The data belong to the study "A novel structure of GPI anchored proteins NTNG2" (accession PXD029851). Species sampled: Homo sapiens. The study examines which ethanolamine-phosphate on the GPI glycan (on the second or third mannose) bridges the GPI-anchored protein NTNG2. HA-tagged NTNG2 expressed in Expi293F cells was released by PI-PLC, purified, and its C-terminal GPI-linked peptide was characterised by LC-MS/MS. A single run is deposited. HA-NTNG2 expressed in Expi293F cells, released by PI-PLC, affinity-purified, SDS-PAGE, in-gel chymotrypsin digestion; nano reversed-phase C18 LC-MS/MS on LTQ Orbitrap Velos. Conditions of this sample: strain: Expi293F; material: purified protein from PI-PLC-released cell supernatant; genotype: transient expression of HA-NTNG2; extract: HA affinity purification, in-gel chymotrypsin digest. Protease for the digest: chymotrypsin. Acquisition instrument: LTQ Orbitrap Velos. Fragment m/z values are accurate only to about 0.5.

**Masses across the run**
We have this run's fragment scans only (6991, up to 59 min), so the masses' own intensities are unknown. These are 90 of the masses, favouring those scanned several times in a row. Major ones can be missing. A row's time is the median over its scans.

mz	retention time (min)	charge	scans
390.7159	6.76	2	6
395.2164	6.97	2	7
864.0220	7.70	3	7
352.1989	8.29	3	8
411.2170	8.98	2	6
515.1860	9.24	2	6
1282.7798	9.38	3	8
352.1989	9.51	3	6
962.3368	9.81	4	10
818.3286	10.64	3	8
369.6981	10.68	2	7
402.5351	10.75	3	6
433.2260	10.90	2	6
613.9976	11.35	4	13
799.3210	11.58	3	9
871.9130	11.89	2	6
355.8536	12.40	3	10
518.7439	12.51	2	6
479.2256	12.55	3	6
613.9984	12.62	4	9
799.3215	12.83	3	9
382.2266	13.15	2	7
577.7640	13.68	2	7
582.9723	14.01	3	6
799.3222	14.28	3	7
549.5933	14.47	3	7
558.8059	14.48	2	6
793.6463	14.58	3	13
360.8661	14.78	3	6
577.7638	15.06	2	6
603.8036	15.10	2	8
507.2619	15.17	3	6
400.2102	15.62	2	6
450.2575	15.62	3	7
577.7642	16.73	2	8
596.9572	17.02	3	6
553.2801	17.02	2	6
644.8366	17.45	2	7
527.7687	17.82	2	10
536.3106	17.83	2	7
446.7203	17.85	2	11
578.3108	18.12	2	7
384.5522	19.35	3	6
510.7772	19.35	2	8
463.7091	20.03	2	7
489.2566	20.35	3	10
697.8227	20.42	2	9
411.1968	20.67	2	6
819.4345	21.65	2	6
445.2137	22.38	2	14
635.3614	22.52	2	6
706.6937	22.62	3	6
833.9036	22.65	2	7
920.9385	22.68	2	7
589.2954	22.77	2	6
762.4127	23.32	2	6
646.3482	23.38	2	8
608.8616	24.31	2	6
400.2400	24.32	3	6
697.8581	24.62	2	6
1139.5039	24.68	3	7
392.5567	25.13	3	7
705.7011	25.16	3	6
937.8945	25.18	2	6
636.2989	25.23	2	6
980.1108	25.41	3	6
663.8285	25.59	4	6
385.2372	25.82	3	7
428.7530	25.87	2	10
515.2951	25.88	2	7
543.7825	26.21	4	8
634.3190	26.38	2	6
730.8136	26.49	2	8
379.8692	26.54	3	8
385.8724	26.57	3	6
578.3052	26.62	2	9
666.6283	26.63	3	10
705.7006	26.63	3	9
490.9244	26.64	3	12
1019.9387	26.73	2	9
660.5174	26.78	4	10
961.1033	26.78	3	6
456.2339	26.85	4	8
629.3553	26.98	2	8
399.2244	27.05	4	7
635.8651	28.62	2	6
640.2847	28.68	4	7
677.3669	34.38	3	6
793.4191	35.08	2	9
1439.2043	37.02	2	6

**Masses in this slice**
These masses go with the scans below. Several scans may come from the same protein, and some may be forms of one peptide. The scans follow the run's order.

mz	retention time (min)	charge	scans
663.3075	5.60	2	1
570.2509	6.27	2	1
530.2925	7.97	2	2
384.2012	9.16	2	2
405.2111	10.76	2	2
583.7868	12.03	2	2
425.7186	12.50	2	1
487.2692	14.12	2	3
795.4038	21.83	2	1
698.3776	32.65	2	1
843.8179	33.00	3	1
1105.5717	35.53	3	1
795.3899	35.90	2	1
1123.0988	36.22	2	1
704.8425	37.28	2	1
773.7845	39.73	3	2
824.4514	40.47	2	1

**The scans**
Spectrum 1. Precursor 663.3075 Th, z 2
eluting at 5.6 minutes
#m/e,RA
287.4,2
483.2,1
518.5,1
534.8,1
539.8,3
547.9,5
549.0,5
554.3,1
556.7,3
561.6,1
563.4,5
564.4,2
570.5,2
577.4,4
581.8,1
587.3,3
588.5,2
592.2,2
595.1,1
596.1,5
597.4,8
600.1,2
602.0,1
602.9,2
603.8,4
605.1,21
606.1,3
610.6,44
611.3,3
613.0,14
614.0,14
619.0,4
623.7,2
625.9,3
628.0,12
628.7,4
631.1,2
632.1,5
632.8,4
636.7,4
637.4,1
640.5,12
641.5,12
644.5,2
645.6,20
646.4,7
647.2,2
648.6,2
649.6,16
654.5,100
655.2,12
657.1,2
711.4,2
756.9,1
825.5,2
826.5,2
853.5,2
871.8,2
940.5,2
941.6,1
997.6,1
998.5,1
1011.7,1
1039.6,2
Candidates: not identified

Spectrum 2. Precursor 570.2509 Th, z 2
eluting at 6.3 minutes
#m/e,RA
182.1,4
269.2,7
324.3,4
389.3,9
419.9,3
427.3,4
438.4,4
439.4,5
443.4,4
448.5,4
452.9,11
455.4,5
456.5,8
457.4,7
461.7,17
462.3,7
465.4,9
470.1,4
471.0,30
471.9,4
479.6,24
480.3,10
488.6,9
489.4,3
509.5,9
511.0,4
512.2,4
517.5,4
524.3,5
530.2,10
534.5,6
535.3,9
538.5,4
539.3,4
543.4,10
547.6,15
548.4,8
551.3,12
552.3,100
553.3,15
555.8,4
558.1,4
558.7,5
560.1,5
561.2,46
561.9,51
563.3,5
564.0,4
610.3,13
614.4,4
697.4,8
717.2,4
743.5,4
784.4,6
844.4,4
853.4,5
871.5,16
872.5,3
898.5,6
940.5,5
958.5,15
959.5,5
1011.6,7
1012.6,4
Candidates:
  TGHGGTVSSSSY [confident, 98%]
Fragment matches: 182.1 y1 | 269.2 y2 | 512.2 y5-H2O | 530.2 y5 | 561.2 precursor-H2O++ | 610.3 b7 | 697.4 b8 | 784.4 b9 | 844.4 y9 | 853.4 b10-H2O | 871.5 b10 | 872.5 b10 iso1 | 940.5 b11-H2O | 958.5 b11 | 959.5 b11 iso1

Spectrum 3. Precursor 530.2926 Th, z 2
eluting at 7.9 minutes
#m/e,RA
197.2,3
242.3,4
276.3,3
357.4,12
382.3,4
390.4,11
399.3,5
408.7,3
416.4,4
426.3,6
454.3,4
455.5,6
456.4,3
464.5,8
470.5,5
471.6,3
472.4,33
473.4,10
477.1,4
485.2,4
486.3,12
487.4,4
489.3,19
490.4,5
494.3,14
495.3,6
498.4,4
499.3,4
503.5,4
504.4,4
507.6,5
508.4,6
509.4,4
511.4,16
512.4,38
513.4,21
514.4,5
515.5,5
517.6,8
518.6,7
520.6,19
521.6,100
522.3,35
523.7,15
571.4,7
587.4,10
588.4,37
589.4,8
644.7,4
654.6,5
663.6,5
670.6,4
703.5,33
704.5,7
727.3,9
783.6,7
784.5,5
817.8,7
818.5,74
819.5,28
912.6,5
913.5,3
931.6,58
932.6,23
Candidates:
  KIDDVVNTR [confident, 99%]
Fragment matches: 242.3 b2 | 276.3 y2 | 357.4 b3 | 390.4 y3 | 454.3 b4-H2O | 472.4 b4 | 473.4 b4 iso1 | 489.3 y4 | 490.4 y4 iso1 | 521.6 precursor-H2O++ | 522.3 precursor-NH3++ | 571.4 b5 | 588.4 y5 | 589.4 y5 iso1 | 670.6 b6 | 703.5 y6 | 704.5 y6 iso1 | 784.5 b7 | 818.5 y7 | 819.5 y7 iso1 | 931.6 y8 | 932.6 y8 iso1

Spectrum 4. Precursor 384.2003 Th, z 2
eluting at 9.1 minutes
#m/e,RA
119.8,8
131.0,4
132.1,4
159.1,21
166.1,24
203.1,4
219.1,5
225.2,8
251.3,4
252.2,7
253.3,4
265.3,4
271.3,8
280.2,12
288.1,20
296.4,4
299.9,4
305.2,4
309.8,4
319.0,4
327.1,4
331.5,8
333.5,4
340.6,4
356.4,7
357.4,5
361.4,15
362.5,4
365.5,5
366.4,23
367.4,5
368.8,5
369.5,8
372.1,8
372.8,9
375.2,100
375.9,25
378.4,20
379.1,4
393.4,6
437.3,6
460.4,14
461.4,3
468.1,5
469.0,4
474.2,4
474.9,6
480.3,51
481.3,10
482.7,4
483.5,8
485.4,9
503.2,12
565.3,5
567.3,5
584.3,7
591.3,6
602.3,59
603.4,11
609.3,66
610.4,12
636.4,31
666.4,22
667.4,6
Candidates:
  TGESKVF [confident, 99%]
Fragment matches: 159.1 b2 | 166.1 y1 | 265.3 y2 | 288.1 b3 | 393.4 y3 | 480.3 y4 | 481.3 y4 iso1 | 503.2 b5 | 584.3 b6-H2O | 591.3 y5-H2O | 602.3 b6 | 603.4 b6 iso1 | 609.3 y5 | 610.4 y5 iso1 | 666.4 y6 | 667.4 y6 iso1

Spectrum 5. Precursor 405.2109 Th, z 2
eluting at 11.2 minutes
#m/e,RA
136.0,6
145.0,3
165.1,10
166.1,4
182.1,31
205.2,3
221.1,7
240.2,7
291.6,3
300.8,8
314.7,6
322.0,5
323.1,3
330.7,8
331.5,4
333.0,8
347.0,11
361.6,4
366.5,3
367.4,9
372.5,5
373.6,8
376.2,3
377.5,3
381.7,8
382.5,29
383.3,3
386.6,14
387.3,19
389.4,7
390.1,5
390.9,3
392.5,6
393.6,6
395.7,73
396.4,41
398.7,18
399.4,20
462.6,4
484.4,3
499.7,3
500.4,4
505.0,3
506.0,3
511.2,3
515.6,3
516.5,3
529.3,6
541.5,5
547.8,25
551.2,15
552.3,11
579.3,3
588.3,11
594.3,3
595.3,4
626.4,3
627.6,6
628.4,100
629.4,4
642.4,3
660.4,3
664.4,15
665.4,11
Candidates:
  SGLRDVY [confident, 99%]
Fragment matches: 136.0 imm. Y | 145.0 b2 | 165.1 y1-NH3 | 182.1 y1 | 240.2 b3-H2O | 395.7 precursor-H2O++ | 511.2 b5-H2O | 529.3 b5 | 552.3 y4 | 628.4 b6 | 629.4 b6 iso1 | 665.4 y5

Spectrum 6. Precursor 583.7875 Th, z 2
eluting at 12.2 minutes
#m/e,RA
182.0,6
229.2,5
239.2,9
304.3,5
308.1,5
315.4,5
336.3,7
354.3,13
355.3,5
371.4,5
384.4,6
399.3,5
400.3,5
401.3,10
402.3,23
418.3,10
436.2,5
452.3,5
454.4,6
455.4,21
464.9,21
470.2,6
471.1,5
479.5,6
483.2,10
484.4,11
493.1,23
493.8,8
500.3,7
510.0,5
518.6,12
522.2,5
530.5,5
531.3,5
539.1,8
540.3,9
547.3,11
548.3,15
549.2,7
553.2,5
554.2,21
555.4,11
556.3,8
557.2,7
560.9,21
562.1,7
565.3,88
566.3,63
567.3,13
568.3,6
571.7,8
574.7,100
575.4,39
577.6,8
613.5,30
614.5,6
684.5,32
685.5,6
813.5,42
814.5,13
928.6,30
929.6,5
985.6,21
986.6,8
Candidates:
  LTRELAEDGY [confident, 99%]
Fragment matches: 182.0 y1 | 239.2 y2 | 354.3 b3-NH3 or y3 | 371.4 b3 | 464.9 b8++ | 483.2 y4 | 500.3 b4 | 554.2 y5 | 574.7 precursor-H2O++ | 613.5 b5 | 614.5 b5 iso1 | 684.5 b6 | 685.5 b6 iso1 | 813.5 b7 | 814.5 b7 iso1 | 928.6 b8 | 929.6 b8 iso1 | 985.6 b9 | 986.6 b9 iso1

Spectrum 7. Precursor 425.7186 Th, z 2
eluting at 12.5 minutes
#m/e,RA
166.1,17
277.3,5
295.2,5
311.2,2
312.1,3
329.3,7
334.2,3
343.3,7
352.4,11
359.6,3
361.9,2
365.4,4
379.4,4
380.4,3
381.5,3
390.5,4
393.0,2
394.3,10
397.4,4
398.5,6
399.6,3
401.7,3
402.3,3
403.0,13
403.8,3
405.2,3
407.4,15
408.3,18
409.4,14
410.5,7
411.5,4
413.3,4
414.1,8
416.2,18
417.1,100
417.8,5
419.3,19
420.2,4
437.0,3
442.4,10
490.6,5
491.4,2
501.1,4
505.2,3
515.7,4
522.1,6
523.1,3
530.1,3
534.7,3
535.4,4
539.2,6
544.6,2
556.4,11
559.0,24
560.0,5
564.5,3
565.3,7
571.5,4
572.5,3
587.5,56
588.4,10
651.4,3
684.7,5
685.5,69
Candidates:
  KAELNEF [confident, 99%]
Fragment matches: 166.1 y1 | 277.3 y2-H2O | 295.2 y2 | 311.2 b3-H2O | 329.3 b3 | 417.1 precursor-H2O++ | 442.4 b4 | 556.4 b5 | 651.4 y5 | 685.5 b6

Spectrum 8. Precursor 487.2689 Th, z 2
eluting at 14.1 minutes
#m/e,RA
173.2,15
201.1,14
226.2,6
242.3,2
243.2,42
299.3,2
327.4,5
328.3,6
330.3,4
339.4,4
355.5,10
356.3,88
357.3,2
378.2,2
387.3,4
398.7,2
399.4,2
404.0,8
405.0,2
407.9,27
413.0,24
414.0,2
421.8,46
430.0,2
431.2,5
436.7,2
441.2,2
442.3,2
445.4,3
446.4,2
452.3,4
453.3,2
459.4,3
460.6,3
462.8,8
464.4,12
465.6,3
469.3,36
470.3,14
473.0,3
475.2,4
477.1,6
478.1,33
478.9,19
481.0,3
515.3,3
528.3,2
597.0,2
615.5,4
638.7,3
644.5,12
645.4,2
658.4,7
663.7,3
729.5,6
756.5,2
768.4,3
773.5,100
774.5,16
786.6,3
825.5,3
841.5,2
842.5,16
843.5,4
Candidates:
  TVEERNLL [confident, 99%]
Fragment matches: 173.2 a2 | 201.1 b2 | 330.3 b3 | 413.0 b7-H2O++ | 421.8 b7++ | 441.2 b4-H2O | 459.4 b4 | 478.1 precursor-H2O++ | 515.3 y4 | 615.5 b5 | 644.5 y5 | 645.4 y5 iso1 | 729.5 b6 | 756.5 y6-NH3 | 773.5 y6 | 774.5 y6 iso1 | 825.5 b7-NH3 | 842.5 b7 | 843.5 b7 iso1

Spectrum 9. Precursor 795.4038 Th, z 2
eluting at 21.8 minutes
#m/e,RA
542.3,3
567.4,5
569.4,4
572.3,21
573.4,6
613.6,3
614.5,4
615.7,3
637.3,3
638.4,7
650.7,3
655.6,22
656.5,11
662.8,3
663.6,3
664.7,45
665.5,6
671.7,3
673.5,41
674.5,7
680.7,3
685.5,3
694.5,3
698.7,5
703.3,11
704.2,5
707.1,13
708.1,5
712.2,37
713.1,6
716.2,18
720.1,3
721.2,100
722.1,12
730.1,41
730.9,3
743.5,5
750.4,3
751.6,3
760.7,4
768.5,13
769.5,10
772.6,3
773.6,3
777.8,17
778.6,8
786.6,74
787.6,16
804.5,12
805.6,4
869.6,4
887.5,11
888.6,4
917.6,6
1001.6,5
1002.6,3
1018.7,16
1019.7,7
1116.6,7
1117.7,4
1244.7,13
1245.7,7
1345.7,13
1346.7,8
Candidates:
  DGKGDVTITNDGATIL [confident, 99%]
Fragment matches: 572.3 b6 | 573.4 b6 iso1 | 655.6 b7-H2O | 673.5 b7 | 674.5 b7 iso1 | 685.5 y7-H2O | 703.3 y7 | 704.2 y7 iso1 | 730.1 b15++ | 768.5 b8-H2O | 804.5 y8 | 805.6 y8 iso1 | 869.6 b9-H2O | 887.5 b9 | 888.6 b9 iso1 | 917.6 y9 | 1018.7 y10 | 1019.7 y10 iso1 | 1116.6 b11 | 1244.7 b13 | 1245.7 b13 iso1 | 1345.7 b14 | 1346.7 b14 iso1

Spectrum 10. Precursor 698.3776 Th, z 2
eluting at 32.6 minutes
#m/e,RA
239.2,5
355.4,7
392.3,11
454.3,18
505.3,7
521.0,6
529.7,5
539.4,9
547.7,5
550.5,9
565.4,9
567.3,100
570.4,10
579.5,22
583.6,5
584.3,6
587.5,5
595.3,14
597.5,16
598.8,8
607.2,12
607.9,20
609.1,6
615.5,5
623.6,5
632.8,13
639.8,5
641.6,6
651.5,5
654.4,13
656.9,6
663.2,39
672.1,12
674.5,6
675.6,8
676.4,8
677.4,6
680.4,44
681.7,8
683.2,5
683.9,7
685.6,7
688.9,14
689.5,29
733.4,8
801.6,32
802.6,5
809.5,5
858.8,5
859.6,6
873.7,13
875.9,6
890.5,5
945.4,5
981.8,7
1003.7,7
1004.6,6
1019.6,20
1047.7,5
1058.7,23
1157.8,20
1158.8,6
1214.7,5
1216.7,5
Candidates:
  KTFPLDVGSIVGY [confident, 99%]
Fragment matches: 239.2 y2 | 570.4 b5-NH3 | 579.5 b11++ | 587.5 b5 | 595.3 y6 | 607.9 b12++ | 674.5 a6 | 685.6 b6-NH3 | 689.5 precursor-H2O++ | 801.6 b7 | 802.6 b7 iso1 | 809.5 y8 | 1019.6 y10 | 1058.7 b10 | 1157.8 b11 | 1158.8 b11 iso1 | 1214.7 b12

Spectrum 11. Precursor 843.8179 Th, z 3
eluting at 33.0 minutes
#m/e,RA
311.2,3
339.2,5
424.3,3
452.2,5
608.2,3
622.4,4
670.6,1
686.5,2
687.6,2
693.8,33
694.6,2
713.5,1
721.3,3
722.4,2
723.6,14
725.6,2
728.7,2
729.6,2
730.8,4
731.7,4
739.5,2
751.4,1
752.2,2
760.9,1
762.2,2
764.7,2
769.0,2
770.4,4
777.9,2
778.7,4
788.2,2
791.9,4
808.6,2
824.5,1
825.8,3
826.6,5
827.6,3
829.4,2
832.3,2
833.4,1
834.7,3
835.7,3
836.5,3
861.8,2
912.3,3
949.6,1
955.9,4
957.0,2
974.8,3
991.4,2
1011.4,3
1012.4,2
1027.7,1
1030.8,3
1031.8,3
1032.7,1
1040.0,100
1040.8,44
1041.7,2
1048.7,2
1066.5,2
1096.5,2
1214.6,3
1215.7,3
Candidates: no reliable match

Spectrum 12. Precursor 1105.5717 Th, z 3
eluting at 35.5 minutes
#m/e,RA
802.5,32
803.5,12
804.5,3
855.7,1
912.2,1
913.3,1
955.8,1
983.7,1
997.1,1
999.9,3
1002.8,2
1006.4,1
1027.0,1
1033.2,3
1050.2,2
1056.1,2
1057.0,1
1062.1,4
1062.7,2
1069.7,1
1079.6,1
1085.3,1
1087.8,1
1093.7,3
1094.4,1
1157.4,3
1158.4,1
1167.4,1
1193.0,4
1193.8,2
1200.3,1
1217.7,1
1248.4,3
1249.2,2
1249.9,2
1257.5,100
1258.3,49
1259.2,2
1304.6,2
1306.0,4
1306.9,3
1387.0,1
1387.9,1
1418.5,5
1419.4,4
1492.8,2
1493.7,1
Candidates:
  DLEGKIIVDELKQEVISTSSKAEPPQC[+57.0215]TSL [fairly confident, 90%]
Fragment matches: 802.5 y7 | 1033.2 b28+++ | 1157.4 b21++ | 1193.0 b22++ | 1248.4 b23-H2O++ | 1257.5 b23++ | 1306.0 b24++ | 1418.5 b26++

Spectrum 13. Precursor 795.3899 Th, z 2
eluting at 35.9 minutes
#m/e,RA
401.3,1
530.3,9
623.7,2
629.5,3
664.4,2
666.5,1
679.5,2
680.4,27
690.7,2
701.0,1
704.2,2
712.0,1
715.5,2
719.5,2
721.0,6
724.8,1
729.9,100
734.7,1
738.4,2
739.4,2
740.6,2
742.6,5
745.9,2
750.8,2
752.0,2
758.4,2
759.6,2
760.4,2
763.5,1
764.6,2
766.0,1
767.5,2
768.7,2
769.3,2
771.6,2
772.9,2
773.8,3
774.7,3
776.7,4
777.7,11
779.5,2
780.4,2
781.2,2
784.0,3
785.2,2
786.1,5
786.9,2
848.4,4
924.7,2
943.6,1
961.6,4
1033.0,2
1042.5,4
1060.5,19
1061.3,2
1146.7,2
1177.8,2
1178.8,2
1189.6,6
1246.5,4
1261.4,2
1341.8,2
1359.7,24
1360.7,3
Candidates:
  GGTIDDC[+57.0215]ELVEGLVL [confident, 99%]
Fragment matches: 530.3 y5 | 629.5 y6 | 742.6 y7 | 848.4 b8 | 961.6 b9 | 1042.5 b10-H2O | 1060.5 b10 | 1061.3 b10 iso1 | 1189.6 b11 | 1246.5 b12 | 1359.7 b13 | 1360.7 b13 iso1

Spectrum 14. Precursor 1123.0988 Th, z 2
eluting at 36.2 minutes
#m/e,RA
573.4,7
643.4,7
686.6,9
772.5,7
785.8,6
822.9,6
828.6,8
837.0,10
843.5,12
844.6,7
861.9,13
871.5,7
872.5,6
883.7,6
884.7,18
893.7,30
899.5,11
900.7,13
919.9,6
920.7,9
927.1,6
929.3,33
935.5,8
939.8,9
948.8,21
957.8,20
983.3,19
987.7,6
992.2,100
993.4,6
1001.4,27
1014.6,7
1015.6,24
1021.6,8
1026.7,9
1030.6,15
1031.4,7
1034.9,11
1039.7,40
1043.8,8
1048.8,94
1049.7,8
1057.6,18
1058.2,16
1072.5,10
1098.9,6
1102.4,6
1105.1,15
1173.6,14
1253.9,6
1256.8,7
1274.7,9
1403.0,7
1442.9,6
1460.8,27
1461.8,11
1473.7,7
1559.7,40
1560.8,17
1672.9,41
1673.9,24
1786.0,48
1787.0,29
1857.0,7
Candidates:
  SKAQDIEAGDGTTSVVIIAGSLL [confident, 99%]
Fragment matches: 573.4 y6 | 643.4 b6 | 686.6 y7 | 772.5 b7 | 785.8 y8 | 837.0 b17++ | 843.5 b8 | 844.6 b8 iso1 | 883.7 b9-NH3 | 884.7 y9 | 893.7 b18++ | 900.7 b9 | 929.3 b19++ | 957.8 b20++ | 987.7 a10 | 992.2 b21-H2O++ | 1001.4 b21++ | 1015.6 b10 | 1048.8 b22-H2O++ | 1057.6 b22++ | 1072.5 b11 | 1173.6 b12 | 1256.8 b13-H2O | 1274.7 b13 | 1403.0 y15 | 1442.9 b15-H2O | 1460.8 b15 | 1461.8 b15 iso1 | 1473.7 y16 | 1559.7 b16 | 1560.8 b16 iso1 | 1672.9 b17 | 1673.9 b17 iso1 | 1786.0 b18 | 1787.0 b18 iso1 | 1857.0 b19

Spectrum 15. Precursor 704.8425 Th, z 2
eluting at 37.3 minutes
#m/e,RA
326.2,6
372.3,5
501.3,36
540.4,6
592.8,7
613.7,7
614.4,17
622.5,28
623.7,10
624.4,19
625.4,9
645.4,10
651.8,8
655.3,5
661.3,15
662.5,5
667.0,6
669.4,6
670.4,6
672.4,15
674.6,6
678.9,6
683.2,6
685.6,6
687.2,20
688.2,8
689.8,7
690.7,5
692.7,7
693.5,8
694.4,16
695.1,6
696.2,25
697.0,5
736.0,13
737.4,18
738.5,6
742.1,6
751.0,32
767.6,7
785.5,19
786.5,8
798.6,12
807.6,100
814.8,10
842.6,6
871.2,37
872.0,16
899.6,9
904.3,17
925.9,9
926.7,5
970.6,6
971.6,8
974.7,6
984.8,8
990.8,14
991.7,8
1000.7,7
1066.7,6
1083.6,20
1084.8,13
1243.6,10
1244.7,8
Candidates:
  TLDGGDIINALC[+57.0215]F [confident, 98%]
Fragment matches: 326.2 y2 | 624.4 y5 | 625.4 y5 iso1 | 672.4 b7 | 696.2 precursor-H2O++ | 737.4 y6 | 738.5 y6 iso1 | 767.6 b8-H2O | 785.5 b8 | 786.5 b8 iso1 | 899.6 b9 | 970.6 b10 | 1066.7 b11-NH3 | 1083.6 b11 | 1084.8 b11 iso1 | 1243.6 b12 | 1244.7 b12 iso1

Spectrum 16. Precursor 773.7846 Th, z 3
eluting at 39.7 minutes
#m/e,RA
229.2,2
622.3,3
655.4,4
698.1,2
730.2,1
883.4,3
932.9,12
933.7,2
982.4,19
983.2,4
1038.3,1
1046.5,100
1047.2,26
Candidates:
  AGINVRKGGISNILEELVVQPL [tentative, 60%]
Fragment matches: 229.2 y2 | 883.4 b17++ | 932.9 b18++ or y17++ | 982.4 b19++ or y18++ | 1046.5 b20++

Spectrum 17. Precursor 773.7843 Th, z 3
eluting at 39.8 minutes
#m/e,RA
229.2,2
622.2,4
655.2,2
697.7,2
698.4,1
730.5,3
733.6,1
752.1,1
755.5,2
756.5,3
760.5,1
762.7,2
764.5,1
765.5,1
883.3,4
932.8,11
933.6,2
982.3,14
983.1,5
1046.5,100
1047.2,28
Candidates:
  AGINVRKGGISNILEELVVQPL [tentative, 60%]
Fragment matches: 229.2 y2 | 622.2 b18+++ | 655.2 b19+++ | 883.3 b17++ | 932.8 b18++ | 982.3 b19++ | 1046.5 b20++

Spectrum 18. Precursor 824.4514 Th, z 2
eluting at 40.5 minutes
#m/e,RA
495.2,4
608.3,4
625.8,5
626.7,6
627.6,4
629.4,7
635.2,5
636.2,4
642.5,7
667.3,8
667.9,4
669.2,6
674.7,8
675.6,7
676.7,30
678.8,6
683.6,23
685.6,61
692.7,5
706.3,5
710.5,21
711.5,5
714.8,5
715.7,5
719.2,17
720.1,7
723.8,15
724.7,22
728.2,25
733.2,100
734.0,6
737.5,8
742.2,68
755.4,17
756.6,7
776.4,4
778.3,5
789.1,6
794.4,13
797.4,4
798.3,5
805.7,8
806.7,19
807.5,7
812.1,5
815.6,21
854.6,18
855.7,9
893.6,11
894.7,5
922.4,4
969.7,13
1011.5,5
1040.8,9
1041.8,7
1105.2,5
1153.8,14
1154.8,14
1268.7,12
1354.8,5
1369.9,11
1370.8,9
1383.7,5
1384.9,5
Candidates:
  GNIKGATIVDALDTLF [confident, 99%]
Fragment matches: 495.2 y4 | 608.3 y5 | 642.5 b7 | 676.7 b14-H2O++ | 685.6 b14++ | 733.2 b15-H2O++ | 737.5 b8-H2O | 742.2 b15++ | 755.4 b8 | 756.6 b8 iso1 | 794.4 y7 | 815.6 precursor-H2O++ | 854.6 b9 | 855.7 b9 iso1 | 893.6 y8 | 894.7 y8 iso1 | 969.7 b10 | 1040.8 b11 | 1041.8 b11 iso1 | 1153.8 b12 | 1268.7 b13 | 1369.9 b14 | 1370.8 b14 iso1

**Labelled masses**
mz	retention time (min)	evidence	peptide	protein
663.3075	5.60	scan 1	unlabelled	-
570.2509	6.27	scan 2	TGHGGTVSSSSY	PGD
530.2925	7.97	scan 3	KIDDVVNTR	CCT4
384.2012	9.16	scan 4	TGESKVF	YWHAE
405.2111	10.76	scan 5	SGLRDVY	MAN1A1
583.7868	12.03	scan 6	LTRELAEDGY	RPS3
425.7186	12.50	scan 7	KAELNEF	RPS3
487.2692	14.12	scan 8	TVEERNLL	YWHAE
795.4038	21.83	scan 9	DGKGDVTITNDGATIL	CCT4
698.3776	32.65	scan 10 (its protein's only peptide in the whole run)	KTFPLDVGSIVGY	PREP (rests on one peptide)
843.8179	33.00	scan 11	unlabelled	-
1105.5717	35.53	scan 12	DLEGKIIVDELKQEVISTSSKAEPPQC[+57.0215]TSL	RACK1
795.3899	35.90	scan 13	GGTIDDC[+57.0215]ELVEGLVL	CCT4
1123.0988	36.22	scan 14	SKAQDIEAGDGTTSVVIIAGSLL	CCT4
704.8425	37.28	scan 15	TLDGGDIINALC[+57.0215]F	RACK1
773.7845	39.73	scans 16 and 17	AGINVRKGGISNILEELVVQPL (uncertain)	CCT4, if the peptide is right
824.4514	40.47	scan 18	GNIKGATIVDALDTLF	MAN1A1

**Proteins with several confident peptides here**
- Scans 3, 9, 13 and 14: 4 peptides of T-complex protein 1 subunit delta (CCT4, P50991). These scans cover residues 63-78, 95-117, 215-229 and 531-539 of its 539 residues. Scans 16 and 17 may belong here too.
- Scans 4 and 8: 2 peptides of 14-3-3 protein epsilon (YWHAE, P62258). These scans cover residues 38-45 and 114-120 of its 255 residues.
- Scans 5 and 18: 2 peptides of Mannosyl-oligosaccharide 1,2-alpha-mannosidase IA (MAN1A1, P33908). These scans cover residues 234-249 and 586-592 of its 653 residues.
- Scans 6 and 7: 2 peptides of Small ribosomal subunit protein uS3 (RPS3, P23396). These scans cover residues 18-34 of its 243 residues.
- Scans 12 and 15: 2 peptides of Small ribosomal subunit protein RACK1 (RACK1, P63244). These scans cover residues 229-241 and 260-289 of its 317 residues.